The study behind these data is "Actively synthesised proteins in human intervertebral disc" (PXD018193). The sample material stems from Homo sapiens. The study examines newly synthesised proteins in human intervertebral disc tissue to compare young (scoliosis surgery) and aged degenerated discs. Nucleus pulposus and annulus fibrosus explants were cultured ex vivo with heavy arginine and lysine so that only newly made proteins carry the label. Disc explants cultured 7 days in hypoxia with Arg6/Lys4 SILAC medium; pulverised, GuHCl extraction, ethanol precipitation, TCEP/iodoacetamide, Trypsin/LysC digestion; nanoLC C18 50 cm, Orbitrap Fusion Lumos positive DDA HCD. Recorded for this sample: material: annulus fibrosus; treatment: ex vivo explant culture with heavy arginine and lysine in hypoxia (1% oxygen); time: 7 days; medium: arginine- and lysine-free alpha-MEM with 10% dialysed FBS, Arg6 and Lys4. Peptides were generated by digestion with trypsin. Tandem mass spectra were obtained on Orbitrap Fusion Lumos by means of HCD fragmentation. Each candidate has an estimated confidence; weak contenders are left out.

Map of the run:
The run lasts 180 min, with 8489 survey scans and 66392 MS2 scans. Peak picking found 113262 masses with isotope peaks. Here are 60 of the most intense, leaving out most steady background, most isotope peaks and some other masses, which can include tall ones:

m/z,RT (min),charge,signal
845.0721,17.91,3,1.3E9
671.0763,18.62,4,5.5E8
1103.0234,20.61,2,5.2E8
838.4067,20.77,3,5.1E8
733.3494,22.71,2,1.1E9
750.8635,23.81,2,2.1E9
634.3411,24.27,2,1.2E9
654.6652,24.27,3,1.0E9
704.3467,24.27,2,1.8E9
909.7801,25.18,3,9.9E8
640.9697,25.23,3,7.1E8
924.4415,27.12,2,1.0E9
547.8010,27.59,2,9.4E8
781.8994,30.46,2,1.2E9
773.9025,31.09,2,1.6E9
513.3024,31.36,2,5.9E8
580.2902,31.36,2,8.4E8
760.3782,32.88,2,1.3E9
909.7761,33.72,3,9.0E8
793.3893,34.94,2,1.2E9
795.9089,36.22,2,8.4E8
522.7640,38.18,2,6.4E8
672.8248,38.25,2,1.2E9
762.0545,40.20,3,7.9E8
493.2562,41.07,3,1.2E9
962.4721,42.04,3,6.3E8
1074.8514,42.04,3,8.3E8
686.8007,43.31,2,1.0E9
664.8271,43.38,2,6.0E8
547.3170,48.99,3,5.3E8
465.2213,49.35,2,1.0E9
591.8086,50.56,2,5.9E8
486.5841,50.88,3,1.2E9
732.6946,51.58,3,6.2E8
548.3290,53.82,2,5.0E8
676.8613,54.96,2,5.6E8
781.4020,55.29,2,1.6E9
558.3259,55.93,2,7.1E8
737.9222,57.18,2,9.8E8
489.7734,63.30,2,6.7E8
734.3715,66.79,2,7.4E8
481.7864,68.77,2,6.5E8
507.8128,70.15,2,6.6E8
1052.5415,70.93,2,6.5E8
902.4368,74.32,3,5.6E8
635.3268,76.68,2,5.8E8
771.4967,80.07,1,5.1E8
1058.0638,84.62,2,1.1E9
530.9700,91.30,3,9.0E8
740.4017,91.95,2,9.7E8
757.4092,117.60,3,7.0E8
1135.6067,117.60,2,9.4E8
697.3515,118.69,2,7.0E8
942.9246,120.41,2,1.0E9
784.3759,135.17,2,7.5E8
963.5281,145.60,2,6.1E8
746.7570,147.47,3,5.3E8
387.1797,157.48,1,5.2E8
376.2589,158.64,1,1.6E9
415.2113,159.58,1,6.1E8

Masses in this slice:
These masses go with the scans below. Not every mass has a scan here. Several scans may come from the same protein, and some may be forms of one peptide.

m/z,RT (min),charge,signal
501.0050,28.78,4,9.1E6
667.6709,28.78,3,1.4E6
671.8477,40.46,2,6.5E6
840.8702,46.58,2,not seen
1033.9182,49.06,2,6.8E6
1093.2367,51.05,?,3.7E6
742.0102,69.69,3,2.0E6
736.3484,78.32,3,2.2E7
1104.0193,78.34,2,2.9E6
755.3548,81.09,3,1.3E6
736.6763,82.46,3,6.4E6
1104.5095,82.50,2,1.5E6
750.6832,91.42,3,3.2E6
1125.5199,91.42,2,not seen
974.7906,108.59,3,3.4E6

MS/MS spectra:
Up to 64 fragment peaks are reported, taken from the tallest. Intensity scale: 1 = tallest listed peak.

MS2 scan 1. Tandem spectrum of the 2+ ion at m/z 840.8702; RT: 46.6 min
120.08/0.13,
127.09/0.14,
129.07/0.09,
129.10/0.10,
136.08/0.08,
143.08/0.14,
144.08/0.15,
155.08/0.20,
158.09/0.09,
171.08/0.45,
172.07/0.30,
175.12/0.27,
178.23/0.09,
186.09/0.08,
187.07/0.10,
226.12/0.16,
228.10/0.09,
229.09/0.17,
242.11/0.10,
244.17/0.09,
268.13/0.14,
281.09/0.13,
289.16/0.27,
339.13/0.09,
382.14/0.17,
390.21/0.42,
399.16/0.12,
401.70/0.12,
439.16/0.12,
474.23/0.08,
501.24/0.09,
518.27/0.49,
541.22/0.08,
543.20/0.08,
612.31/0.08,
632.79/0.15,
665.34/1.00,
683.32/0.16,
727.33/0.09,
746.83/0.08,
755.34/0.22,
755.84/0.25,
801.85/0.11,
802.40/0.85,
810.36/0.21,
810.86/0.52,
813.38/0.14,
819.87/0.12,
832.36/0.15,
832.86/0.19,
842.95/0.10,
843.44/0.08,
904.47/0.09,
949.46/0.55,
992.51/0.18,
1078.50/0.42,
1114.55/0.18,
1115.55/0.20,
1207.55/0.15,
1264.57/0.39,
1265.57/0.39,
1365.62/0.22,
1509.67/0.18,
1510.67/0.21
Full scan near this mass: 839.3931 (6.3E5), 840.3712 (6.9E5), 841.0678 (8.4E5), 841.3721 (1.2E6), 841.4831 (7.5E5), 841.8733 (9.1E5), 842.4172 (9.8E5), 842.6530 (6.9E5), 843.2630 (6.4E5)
Peptide call: [+43.0058]-QGSTGEEFHFQTGGR (fairly high, 90%)
Protein: Fibroblast growth factor-binding protein 2 (FGFBP2, Q9BYJ0)
Fragment annotation: y1 at 175.12; y3 at 289.16; y4 at 390.21; y5 at 518.27; y6 at 665.34; y7 at 802.40; y7++ at 401.70; y8 at 949.46; y9 at 1078.50; y10 at 1207.55; y11 at 1264.57; y11++ at 632.79; y12 at 1365.62; y12++ at 683.32; y14 at 1509.67; y14++ at 755.34; b1 at 172.07; b2 at 229.09; y1-NH3 at 158.09; y5-NH3 at 501.24; y14-NH3++ at 746.83; b4-H2O at 399.16; a1 at 144.08; parent-NH3++ at 832.36; int(GE) at 187.07; immonium F at 120.08; y14++ 13C at 755.84; parent-NH3++ 13C at 832.86; y11 13C at 1265.57; y14 13C at 1510.67

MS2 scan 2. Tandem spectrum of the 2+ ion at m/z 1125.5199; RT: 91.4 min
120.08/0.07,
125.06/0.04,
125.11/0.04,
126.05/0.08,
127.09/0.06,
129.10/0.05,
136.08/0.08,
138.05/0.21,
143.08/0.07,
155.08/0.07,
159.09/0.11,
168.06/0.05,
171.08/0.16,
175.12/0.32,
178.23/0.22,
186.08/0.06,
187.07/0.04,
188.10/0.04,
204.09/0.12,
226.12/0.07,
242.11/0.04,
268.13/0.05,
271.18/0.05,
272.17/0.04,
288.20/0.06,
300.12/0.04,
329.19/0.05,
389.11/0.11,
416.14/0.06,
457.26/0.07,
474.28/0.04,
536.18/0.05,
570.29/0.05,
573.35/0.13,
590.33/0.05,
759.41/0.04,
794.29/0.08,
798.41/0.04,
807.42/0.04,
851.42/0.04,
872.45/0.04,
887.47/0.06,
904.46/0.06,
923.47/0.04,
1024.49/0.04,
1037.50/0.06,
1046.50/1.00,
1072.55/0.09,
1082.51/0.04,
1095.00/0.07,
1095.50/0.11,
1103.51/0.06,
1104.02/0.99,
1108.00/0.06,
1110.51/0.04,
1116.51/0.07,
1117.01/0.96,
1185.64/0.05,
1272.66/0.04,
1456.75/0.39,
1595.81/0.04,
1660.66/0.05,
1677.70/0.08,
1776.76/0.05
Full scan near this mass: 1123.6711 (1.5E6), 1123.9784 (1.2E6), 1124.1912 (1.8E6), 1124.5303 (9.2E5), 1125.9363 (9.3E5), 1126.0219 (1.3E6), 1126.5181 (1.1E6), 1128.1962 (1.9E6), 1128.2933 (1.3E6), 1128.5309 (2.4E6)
Peptide call: [+43.0058]-DSC[+57.0215]TMRPSSLGQGAGEVWLR (fairly high, 85%) / other (very low, 15%)
Protein: Fibroblast growth factor-binding protein 2 (FGFBP2, Q9BYJ0)
Fragment annotation: y1 at 175.12; y2 at 288.20; y3 at 474.28; y4 at 573.35; y6 at 759.41; y8 at 887.47; y10 at 1072.55; y11 at 1185.64; y12 at 1272.66; y14 at 1456.75; y16++ at 872.45; y19++ at 1046.50; b6 at 794.29; b16 at 1677.70; b17 at 1776.76; y2-NH3 at 271.18; y3-NH3 at 457.26; y15-NH3 at 1595.81; y15-NH3++ at 798.41; y19-H2O++ at 1037.50; b16-NH3 at 1660.66; parent-H2O++ at 1116.51; parent-NH3++ at 1117.01; int(GE) at 187.07; immonium W at 159.09

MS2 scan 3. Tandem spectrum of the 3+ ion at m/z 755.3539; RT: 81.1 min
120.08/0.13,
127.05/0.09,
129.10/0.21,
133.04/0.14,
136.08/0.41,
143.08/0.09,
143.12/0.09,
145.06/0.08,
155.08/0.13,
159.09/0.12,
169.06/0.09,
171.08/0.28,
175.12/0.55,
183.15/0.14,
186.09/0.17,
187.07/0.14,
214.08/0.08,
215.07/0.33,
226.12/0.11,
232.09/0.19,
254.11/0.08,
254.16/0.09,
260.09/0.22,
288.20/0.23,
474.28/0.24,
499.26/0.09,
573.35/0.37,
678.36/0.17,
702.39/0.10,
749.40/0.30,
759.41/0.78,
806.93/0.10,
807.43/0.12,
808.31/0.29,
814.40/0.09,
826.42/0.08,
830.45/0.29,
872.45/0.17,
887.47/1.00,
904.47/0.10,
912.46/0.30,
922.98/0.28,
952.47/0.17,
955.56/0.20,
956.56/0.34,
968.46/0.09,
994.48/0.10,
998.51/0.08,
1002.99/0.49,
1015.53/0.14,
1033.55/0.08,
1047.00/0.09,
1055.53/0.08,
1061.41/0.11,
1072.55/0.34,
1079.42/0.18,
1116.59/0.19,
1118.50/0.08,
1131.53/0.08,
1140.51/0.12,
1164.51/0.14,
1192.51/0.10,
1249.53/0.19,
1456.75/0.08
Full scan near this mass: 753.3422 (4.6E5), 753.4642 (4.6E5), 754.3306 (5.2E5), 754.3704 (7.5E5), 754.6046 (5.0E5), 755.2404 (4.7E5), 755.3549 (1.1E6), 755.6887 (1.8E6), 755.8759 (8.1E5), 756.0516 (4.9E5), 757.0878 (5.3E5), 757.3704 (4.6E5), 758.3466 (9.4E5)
Relative to scan 2, the neutral mass is about 14.01 Da heavier. The peaks in common include scan 2's y2, y3, y4, y6, y8, y10, y14 and y16++. Moved by the same mass: that scan's b6 to 808.31.
Peptide call: [+57.0215]-DSC[+57.0215]TMRPSSLGQGAGEVWLR (medium, 65%) / D[+57.0215]SC[+57.0215]TMRPSSLGQGAGEVWLR (very low, 10%) / other (very low, 25%)
Protein: Fibroblast growth factor-binding protein 2 (FGFBP2, Q9BYJ0), if the peptide is right
Fragment annotation (first sequence): y1 at 175.12; y2 at 288.20; y3 at 474.28; y4 at 573.35; y5 at 702.39; y6 at 759.41; y7 at 830.45; y8 at 887.47; y9 at 1015.53; y10 at 1072.55; y14 at 1456.75; y15++ at 806.93; y16++ at 872.45; y17++ at 922.98; y18++ at 1002.99; b2 at 260.09; b6 at 808.31; b9 at 1079.42; b10 at 1192.51; b11 at 1249.53; y9-NH3 at 998.51; y9-H2O++ at 499.26; y10-NH3 at 1055.53; y18-NH3++ at 994.48; b9-H2O at 1061.41; a1 at 145.06; a2 at 232.09; a10 at 1164.51; int(GE-H2O) at 169.06; int(GQ) at 186.09; int(GE) at 187.07; int(RP) at 254.16; immonium C(cam) at 133.04; immonium W at 159.09; y15++ 13C at 807.43

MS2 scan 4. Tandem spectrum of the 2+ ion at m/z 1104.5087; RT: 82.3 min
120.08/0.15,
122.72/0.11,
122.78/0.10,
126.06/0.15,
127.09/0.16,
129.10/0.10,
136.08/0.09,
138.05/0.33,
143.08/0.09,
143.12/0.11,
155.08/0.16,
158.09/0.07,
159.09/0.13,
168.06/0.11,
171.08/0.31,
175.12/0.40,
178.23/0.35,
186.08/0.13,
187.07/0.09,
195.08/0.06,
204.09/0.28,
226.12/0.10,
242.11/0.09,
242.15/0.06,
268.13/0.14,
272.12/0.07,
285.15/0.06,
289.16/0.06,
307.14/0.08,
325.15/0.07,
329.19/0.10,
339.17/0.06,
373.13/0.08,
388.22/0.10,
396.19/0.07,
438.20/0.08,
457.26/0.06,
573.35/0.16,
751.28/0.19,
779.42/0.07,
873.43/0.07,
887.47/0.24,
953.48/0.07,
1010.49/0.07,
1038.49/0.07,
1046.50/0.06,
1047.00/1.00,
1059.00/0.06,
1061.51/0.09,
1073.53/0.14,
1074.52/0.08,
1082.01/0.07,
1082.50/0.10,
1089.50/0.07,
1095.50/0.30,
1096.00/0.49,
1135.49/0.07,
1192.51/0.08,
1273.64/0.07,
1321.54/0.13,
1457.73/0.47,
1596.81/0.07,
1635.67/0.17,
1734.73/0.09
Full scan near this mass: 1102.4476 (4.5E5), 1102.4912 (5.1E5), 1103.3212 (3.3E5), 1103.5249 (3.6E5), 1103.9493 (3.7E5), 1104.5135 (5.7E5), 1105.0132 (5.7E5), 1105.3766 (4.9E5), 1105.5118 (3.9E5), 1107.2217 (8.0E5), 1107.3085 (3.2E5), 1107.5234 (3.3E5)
Against scan 2, the neutral mass is about 42.02 Da lighter. The peaks in common include scan 2's y1, y4 and y8. Shifted by that mass: that scan's b16 to 1635.67, b17 to 1734.73.
Peptide call: DSC[+57.0215]TMRPSSLGQ[+0.9840]GAGEVWLR (fairly high, 90%)
Protein: Fibroblast growth factor-binding protein 2 (FGFBP2, Q9BYJ0)
Fragment annotation: y1 at 175.12; y4 at 573.35; y8 at 887.47; y10 at 1073.53; y12 at 1273.64; y14 at 1457.73; y19++ at 1047.00; b6 at 751.28; b10 at 1135.49; b11 at 1192.51; b12 at 1321.54; b16 at 1635.67; b17 at 1734.73; y1-NH3 at 158.09; y3-NH3 at 457.26; y15-NH3 at 1596.81; y19-NH3++ at 1038.49; parent-H2O++ at 1095.50; parent-NH3++ at 1096.00; int(GQ[+0.9840]) at 187.07; int(PSS) at 272.12; immonium W at 159.09

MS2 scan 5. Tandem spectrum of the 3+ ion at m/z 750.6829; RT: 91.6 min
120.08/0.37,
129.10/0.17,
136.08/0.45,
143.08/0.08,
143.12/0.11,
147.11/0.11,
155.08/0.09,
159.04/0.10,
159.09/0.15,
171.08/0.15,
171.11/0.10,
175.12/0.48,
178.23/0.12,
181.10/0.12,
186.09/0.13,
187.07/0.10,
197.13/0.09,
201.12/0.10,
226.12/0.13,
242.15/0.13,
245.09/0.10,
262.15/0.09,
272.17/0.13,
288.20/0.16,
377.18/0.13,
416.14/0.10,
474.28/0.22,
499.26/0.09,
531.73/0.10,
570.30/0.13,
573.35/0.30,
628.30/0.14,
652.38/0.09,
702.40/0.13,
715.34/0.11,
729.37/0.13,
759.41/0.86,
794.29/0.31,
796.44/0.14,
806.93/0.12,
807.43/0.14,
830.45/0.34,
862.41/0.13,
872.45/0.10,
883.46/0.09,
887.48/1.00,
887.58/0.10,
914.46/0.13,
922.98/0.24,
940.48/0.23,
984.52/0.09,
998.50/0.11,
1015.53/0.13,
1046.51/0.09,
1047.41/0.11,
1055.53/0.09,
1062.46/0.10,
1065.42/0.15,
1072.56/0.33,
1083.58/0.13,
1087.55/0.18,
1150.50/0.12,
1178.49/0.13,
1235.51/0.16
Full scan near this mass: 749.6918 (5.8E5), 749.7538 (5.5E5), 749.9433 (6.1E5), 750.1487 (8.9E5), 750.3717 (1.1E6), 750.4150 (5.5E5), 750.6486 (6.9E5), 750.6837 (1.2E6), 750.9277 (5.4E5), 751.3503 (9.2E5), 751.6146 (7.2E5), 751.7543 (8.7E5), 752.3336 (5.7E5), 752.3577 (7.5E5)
The same neutral mass as scan 2, at another charge and at about the same time. Recurring here: scan 2's y2, y3, y4, y6, y8, y10, y16++ and y19++.
Peptide call: [+43.0058]-DSC[+57.0215]TMRPSSLGQGAGEVWLR (fairly high, 85%) / other (very low, 15%)
Protein: Fibroblast growth factor-binding protein 2 (FGFBP2, Q9BYJ0)
Fragment annotation: y1 at 175.12; y2 at 288.20; y3 at 474.28; y4 at 573.35; y5 at 702.40; y6 at 759.41; y7 at 830.45; y8 at 887.48; y9 at 1015.53; y10 at 1072.56; y15++ at 806.93; y16++ at 872.45; y17++ at 922.98; y19++ at 1046.51; b1 at 159.04; b6 at 794.29; b9 at 1065.42; b10 at 1178.49; b11 at 1235.51; y9-NH3 at 998.50; y9-H2O++ at 499.26; y10-NH3 at 1055.53; y17-NH3++ at 914.46; b9-H2O at 1047.41; a10 at 1150.50; int(LG-CO) at 143.12; int(LG) at 171.11; int(GQ) at 186.09; int(GE) at 187.07; int(SL) at 201.12; immonium W at 159.09; y15++ 13C at 807.43

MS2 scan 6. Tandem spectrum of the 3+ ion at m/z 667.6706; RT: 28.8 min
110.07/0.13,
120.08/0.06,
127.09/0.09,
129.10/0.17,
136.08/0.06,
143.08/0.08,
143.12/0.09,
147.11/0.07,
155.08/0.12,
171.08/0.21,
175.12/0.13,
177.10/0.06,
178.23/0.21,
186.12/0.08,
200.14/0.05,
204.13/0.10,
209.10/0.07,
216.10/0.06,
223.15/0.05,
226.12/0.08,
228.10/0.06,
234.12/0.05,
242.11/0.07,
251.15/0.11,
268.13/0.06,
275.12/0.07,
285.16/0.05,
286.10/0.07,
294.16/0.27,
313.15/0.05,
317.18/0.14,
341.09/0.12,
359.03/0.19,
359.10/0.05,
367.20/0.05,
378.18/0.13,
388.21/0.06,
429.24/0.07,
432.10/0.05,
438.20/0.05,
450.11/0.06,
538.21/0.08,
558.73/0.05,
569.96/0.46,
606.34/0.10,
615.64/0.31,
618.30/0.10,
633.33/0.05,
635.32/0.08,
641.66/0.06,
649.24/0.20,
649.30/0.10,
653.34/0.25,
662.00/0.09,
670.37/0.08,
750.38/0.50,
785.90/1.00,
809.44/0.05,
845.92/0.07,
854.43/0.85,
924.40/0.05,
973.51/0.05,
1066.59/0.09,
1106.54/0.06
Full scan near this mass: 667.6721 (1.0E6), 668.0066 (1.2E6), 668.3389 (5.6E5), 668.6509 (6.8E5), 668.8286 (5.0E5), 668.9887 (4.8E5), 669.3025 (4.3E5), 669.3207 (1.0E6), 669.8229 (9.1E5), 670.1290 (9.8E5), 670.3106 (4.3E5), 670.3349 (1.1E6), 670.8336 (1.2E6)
Peptide call: [+43.0058]-LHHAC[+57.0215]QGAPVLRPSVC[+57.0215]R (very low, 25%) / other (medium, 75%)
Protein: Fibroblast growth factor-binding protein 2 (FGFBP2, Q9BYJ0), if the peptide is right
Fragment annotation: y1 at 175.12; y5 at 618.30; y11++ at 606.34; y12++ at 670.37; y13++ at 750.38; y14++ at 785.90; y15++ at 854.43; y15+++ at 569.96; y16+++ at 615.64; b2 at 294.16; y9-NH3 at 1066.59; y15-NH3++ at 845.92; a1 at 129.10; parent-NH3+++ at 662.00; int(HA) at 209.10; int(GAP) at 226.12; int(HH) at 275.12; immonium H at 110.07

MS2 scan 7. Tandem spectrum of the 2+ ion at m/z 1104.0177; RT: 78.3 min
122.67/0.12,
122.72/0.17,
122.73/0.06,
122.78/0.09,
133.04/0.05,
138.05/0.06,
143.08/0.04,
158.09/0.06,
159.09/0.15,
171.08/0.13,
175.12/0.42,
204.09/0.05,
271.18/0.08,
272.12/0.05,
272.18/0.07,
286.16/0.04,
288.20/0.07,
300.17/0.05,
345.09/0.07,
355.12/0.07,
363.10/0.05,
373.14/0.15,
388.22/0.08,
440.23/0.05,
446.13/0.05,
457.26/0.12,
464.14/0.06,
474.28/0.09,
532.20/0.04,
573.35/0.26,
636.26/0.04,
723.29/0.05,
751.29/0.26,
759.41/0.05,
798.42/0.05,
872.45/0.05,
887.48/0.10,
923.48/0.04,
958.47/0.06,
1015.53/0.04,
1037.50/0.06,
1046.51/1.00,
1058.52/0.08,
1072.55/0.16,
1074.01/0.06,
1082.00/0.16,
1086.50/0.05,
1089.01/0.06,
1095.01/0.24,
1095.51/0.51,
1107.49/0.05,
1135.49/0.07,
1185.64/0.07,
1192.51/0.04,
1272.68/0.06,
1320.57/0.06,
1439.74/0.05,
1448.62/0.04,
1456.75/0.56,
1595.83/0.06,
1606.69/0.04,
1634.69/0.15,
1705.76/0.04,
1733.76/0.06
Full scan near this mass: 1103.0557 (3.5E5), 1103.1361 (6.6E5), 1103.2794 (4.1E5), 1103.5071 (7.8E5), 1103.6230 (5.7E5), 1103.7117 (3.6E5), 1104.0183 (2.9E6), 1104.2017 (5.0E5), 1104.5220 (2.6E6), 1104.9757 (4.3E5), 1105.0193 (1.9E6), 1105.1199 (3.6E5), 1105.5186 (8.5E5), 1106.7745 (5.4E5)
Against scan 4, this peptide measures about 0.98 Da lighter. Recurring here: that scan's b6, b10, b11, y1, y4 and y8. Shifted by that mass: scan 4's b12 to 1320.57, b16 to 1634.69, b17 to 1733.76, y10 to 1072.55, y14 to 1456.75.
Peptide call: DSC[+57.0215]TMRPSSLGQGAGEVWLR (high, 99%)
Protein: Fibroblast growth factor-binding protein 2 (FGFBP2, Q9BYJ0)
Fragment annotation: y1 at 175.12; y2 at 288.20; y3 at 474.28; y4 at 573.35; y6 at 759.41; y8 at 887.48; y9 at 1015.53; y10 at 1072.55; y11 at 1185.64; y14 at 1456.75; y16++ at 872.45; y19++ at 1046.51; b3 at 363.10; b4 at 464.14; b6 at 751.29; b10 at 1135.49; b11 at 1192.51; b12 at 1320.57; b14 at 1448.62; b16 at 1634.69; b17 at 1733.76; y1-NH3 at 158.09; y2-NH3 at 271.18; y3-NH3 at 457.26; y14-NH3 at 1439.74; y15-NH3 at 1595.83; y15-NH3++ at 798.42; y19-H2O++ at 1037.50; b3-H2O at 345.09; b4-H2O at 446.13; a6 at 723.29; a10 at 1107.49; a16 at 1606.69; a17 at 1705.76; parent-H2O++ at 1095.01; parent-NH3++ at 1095.51; int(PSS) at 272.12; int(WL-CO) at 272.18; int(VW) at 286.16; int(WL) at 300.17; immonium C(cam) at 133.04; immonium W at 159.09

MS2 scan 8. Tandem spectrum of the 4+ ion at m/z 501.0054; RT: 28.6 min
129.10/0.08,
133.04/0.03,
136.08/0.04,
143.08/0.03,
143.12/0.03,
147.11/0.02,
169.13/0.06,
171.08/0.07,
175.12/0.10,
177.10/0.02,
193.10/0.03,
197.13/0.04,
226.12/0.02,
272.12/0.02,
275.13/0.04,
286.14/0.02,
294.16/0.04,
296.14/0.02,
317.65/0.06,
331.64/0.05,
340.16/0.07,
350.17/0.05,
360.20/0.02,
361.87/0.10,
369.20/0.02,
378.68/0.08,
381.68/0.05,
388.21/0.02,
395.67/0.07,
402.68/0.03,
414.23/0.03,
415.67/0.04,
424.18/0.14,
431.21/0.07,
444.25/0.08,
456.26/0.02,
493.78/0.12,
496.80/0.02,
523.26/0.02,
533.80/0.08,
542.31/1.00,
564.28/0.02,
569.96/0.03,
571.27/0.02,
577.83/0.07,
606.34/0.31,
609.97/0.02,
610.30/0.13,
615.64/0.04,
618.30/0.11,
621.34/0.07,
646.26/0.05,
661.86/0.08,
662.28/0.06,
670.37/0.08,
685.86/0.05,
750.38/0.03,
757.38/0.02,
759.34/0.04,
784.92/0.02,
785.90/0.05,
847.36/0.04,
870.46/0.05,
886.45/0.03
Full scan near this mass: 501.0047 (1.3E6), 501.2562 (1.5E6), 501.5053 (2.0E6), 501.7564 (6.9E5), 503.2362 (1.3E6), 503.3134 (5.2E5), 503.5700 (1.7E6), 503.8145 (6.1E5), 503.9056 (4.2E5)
Peptide call: [+43.0058]-LHHAC[+57.0215]QGAPVLRPSVC[+57.0215]R (fairly high, 85%) / other (very low, 15%)
Protein: Fibroblast growth factor-binding protein 2 (FGFBP2, Q9BYJ0)
Fragment annotation: y1 at 175.12; y5 at 618.30; y7++ at 444.25; y8++ at 493.78; y9++ at 542.31; y9+++ at 361.87; y10++ at 577.83; y11++ at 606.34; y12++ at 670.37; y13++ at 750.38; y14++ at 785.90; y15+++ at 569.96; y16+++ at 615.64; b2 at 294.16; b3 at 431.21; b5 at 662.28; b5++ at 331.64; b6++ at 395.67; b7 at 847.36; b7++ at 424.18; y6-NH3 at 757.38; y7-NH3 at 870.46; y9-NH3++ at 533.80; y12-NH3++ at 661.86; b7-NH3++ at 415.67; a1 at 129.10; int(PV-CO) at 169.13; int(PV) at 197.13; int(GAP) at 226.12; int(HH) at 275.13; immonium C(cam) at 133.04

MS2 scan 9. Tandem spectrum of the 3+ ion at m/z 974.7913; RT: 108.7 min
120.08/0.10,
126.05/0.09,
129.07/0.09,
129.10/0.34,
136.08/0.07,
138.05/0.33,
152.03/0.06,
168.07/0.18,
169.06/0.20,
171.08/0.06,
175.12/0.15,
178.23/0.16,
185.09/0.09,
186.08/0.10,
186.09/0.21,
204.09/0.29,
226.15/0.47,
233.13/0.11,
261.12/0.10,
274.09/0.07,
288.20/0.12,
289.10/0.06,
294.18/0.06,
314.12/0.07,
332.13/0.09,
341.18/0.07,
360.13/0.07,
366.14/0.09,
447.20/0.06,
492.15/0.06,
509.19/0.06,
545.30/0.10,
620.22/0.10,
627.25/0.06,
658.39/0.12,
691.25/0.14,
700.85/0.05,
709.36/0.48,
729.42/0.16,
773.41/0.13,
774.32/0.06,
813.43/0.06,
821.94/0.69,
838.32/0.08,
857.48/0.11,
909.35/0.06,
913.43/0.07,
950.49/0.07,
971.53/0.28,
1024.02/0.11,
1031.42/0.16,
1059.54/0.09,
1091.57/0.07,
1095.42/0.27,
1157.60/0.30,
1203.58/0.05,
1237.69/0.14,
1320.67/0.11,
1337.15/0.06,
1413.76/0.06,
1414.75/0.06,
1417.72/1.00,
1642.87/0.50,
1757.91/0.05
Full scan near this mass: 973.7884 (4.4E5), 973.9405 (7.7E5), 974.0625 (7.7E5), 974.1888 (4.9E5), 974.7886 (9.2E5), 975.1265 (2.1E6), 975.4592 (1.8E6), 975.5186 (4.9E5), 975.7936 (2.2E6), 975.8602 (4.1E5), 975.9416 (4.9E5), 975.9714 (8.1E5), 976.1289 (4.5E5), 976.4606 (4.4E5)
Peptide call: GQPSM[+15.9949]C[+57.0215]QAFAADPKPYWNQALQELR (high, 99%)
Protein: Fibroblast growth factor-binding protein 2 (FGFBP2, Q9BYJ0)
Fragment annotation: y1 at 175.12; y2 at 288.20; y4 at 545.30; y5 at 658.39; y6 at 729.42; y7 at 857.48; y8 at 971.53; y9 at 1157.60; y10 at 1320.67; y11 at 1417.72; y11++ at 709.36; y12++ at 773.41; y13 at 1642.87; y13++ at 821.94; y14 at 1757.91; y16++ at 950.49; y17++ at 1024.02; y18++ at 1059.54; y20++ at 1203.58; b2 at 186.09; y11-NH3++ at 700.85; y13-NH3++ at 813.43; b2-NH3 at 169.06; int(PS) at 185.09; int(PK) at 226.15; int(PY-CO) at 233.13; int(PY) at 261.12; int(C[+57.0215]Q) at 289.10; int(PSM[+15.9949]-H2O) at 314.12; int(PSM[+15.9949]) at 332.13; int(DPK) at 341.18; int(C[+57.0215]QA) at 360.13; int(PYW) at 447.20; int(PSM[+15.9949]C[+57.0215]) at 492.15; int(PSM[+15.9949]C[+57.0215]Q) at 620.22; int(PSM[+15.9949]C[+57.0215]QA) at 691.25; immonium F at 120.08; immonium Y at 136.08

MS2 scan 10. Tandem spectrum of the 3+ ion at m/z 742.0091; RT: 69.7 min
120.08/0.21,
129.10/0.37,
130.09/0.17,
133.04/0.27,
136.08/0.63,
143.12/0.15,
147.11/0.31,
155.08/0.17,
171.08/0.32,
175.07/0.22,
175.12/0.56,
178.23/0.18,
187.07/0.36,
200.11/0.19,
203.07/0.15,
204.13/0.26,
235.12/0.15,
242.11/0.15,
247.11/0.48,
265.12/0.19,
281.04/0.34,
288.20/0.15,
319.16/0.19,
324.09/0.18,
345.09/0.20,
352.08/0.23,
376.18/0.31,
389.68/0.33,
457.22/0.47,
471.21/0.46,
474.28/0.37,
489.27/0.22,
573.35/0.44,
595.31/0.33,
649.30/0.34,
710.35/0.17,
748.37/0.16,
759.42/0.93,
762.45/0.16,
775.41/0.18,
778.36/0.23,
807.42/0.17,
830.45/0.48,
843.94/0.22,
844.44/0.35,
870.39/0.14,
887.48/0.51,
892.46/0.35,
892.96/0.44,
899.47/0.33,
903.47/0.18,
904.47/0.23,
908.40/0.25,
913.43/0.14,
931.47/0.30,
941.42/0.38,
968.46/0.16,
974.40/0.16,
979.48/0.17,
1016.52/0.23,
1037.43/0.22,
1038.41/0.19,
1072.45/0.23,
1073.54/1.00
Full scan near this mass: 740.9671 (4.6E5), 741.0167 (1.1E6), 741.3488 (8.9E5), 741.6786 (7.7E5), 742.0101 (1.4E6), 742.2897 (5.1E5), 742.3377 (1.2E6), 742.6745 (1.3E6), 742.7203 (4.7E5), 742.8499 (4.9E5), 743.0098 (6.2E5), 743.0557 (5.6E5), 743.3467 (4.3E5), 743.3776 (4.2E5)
Against scan 4, this peptide measures about 16.00 Da heavier. Shared peaks include scan 4's y1, y4, y8 and y10.
Peptide call: DSC[+57.0215]TM[+15.9949]RPSSLGQ[+0.9840]GAGEVWLR (fairly high, 95%)
Protein: Fibroblast growth factor-binding protein 2 (FGFBP2, Q9BYJ0)
Fragment annotation: y1 at 175.12; y2 at 288.20; y3 at 474.28; y4 at 573.35; y6 at 759.42; y7 at 830.45; y8 at 887.48; y9 at 1016.52; y10 at 1073.54; y15++ at 807.42; y17++ at 931.47; b2 at 203.07; b9 at 1038.41; y17-CH4SO++ at 899.47; b3-H2O at 345.09; b9-CH4SO at 974.40; a2 at 175.07; immonium C(cam) at 133.04

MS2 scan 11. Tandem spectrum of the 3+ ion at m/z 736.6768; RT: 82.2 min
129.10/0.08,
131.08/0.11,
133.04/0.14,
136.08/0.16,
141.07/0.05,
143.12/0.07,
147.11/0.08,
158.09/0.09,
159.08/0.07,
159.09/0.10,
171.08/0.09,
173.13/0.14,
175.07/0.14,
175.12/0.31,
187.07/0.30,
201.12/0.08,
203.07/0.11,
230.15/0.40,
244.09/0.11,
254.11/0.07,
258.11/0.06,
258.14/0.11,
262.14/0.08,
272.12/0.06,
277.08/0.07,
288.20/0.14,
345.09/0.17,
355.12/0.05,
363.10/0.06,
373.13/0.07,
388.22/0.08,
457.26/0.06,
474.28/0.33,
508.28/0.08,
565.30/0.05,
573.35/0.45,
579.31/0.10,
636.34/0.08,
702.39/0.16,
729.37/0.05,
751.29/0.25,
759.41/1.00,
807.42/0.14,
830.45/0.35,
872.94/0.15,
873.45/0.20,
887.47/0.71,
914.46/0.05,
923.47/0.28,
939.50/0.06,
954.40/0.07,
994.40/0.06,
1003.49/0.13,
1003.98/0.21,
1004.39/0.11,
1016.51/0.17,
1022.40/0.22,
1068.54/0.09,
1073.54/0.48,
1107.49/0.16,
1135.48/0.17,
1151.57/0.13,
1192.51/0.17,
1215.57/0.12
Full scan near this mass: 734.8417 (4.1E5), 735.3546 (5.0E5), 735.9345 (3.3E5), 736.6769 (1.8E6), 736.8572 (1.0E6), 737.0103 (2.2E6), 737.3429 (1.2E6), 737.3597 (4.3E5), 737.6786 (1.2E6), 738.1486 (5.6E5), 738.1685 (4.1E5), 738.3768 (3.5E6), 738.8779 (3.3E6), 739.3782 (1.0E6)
Same neutral mass as scan 4, at another charge and at about the same time. The peaks in common include scan 4's b6, b10, b11, y1, y4, y8 and y10.
Peptide call: DSC[+57.0215]TMRPSSLGQ[+0.9840]GAGEVWLR (high, 99%)
Protein: Fibroblast growth factor-binding protein 2 (FGFBP2, Q9BYJ0)
Fragment annotation: y1 at 175.12; y2 at 288.20; y3 at 474.28; y4 at 573.35; y5 at 702.39; y6 at 759.41; y7 at 830.45; y8 at 887.47; y9 at 1016.51; y10 at 1073.54; y14++ at 729.37; y15++ at 807.42; y16++ at 872.94; y17++ at 923.47; y18++ at 1003.49; b2 at 203.07; b3 at 363.10; b6 at 751.29; b9 at 1022.40; b10 at 1135.48; b11 at 1192.51; y1-NH3 at 158.09; y3-NH3 at 457.26; y17-H2O++ at 914.46; b3-H2O at 345.09; b9-H2O at 1004.39; a2 at 175.07; a10 at 1107.49; int(GQ[+0.9840]-CO) at 159.08; int(SL-CO) at 173.13; int(GQ[+0.9840]) at 187.07; int(SL) at 201.12; int(GQ[+0.9840]G) at 244.09; int(PSS-H2O) at 254.11; int(Q[+0.9840]GA) at 258.11; int(SLG) at 258.14; int(PSS) at 272.12; immonium C(cam) at 133.04; immonium W at 159.09; y16++ 13C at 873.45; y18++ 13C at 1003.98

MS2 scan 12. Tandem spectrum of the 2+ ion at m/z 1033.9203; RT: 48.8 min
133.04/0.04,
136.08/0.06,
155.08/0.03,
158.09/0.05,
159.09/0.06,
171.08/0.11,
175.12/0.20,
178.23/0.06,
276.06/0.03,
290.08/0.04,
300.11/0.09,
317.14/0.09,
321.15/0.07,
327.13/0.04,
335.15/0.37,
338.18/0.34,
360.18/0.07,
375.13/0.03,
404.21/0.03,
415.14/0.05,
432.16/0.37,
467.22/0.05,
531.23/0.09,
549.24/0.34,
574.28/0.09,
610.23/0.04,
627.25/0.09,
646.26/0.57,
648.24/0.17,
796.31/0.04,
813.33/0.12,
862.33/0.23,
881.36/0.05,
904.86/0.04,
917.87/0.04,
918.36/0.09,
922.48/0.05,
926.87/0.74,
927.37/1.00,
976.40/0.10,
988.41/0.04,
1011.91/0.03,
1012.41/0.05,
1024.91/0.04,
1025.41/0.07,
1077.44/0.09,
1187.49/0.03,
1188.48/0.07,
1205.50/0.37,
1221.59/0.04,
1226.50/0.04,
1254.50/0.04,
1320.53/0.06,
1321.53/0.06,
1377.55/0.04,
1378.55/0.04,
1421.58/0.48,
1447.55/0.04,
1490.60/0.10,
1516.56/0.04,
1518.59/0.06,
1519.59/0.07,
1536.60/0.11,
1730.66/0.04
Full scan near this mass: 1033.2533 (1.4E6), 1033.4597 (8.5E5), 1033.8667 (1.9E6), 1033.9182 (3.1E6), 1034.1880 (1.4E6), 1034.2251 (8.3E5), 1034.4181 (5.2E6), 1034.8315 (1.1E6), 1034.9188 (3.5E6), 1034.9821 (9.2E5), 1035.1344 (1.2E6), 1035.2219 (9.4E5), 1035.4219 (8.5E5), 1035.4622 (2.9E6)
Peptide call: VDC[+57.0215]RN[+0.9840]TDQTYWC[+57.0215]EYR (high, 99%)
Protein: Fibroblast growth factor-binding protein 2 (FGFBP2, Q9BYJ0)
Fragment annotation: y1 at 175.12; y2 at 338.18; y3 at 467.22; y4 at 627.25; y5 at 813.33; y6 at 976.40; y7 at 1077.44; y8 at 1205.50; y9 at 1320.53; y10 at 1421.58; y11 at 1536.60; y13++ at 926.87; b3 at 375.13; b4 at 531.23; b5 at 646.26; b7 at 862.33; b10 at 1254.50; y1-NH3 at 158.09; y2-NH3 at 321.15; y4-NH3 at 610.23; y5-NH3 at 796.31; y8-H2O at 1187.49; y8-NH3 at 1188.48; y11-H2O at 1518.59; y11-NH3 at 1519.59; y13-H2O++ at 917.87; y13-NH3++ at 918.36; a10 at 1226.50; parent-H2O++ at 1024.91; parent-NH3++ at 1025.41; int(DC[+57.0215]) at 276.06; int(C[+57.0215]E) at 290.08; int(C[+57.0215]R) at 317.14; int(DC[+57.0215]R) at 432.16; immonium C(cam) at 133.04; immonium Y at 136.08; immonium W at 159.09; y13++ 13C at 927.37; y9 13C at 1321.53

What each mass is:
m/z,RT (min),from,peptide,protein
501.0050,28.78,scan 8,[+43.0058]-LHHAC[+57.0215]QGAPVLRPSVC[+57.0215]R,FGFBP2
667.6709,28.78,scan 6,[+43.0058]-LHHAC[+57.0215]QGAPVLRPSVC[+57.0215]R (only a guess),"FGFBP2, if the peptide is right"
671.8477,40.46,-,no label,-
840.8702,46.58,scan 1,[+43.0058]-QGSTGEEFHFQTGGR,FGFBP2
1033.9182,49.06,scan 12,VDC[+57.0215]RN[+0.9840]TDQTYWC[+57.0215]EYR,FGFBP2
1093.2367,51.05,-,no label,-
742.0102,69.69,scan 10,DSC[+57.0215]TM[+15.9949]RPSSLGQ[+0.9840]GAGEVWLR,FGFBP2
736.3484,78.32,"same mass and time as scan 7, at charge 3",DSC[+57.0215]TMRPSSLGQGAGEVWLR,FGFBP2
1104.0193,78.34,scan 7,DSC[+57.0215]TMRPSSLGQGAGEVWLR,FGFBP2
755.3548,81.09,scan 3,[+57.0215]-DSC[+57.0215]TMRPSSLGQGAGEVWLR (uncertain),"FGFBP2, if the peptide is right"
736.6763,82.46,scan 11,DSC[+57.0215]TMRPSSLGQ[+0.9840]GAGEVWLR,FGFBP2
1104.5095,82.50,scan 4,DSC[+57.0215]TMRPSSLGQ[+0.9840]GAGEVWLR,FGFBP2
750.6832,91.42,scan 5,[+43.0058]-DSC[+57.0215]TMRPSSLGQGAGEVWLR,FGFBP2
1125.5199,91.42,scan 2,[+43.0058]-DSC[+57.0215]TMRPSSLGQGAGEVWLR,FGFBP2
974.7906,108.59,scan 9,GQPSM[+15.9949]C[+57.0215]QAFAADPKPYWNQALQELR,FGFBP2

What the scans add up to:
- Scans 1, 2, 4, 5, 7, 8, 9, 10, 11 and 12: 5 peptides of Fibroblast growth factor-binding protein 2 (FGFBP2, Q9BYJ0). These scans cover residues 26-100 and 102-118 of its 223 residues. Scans 3 and 6 may belong here too.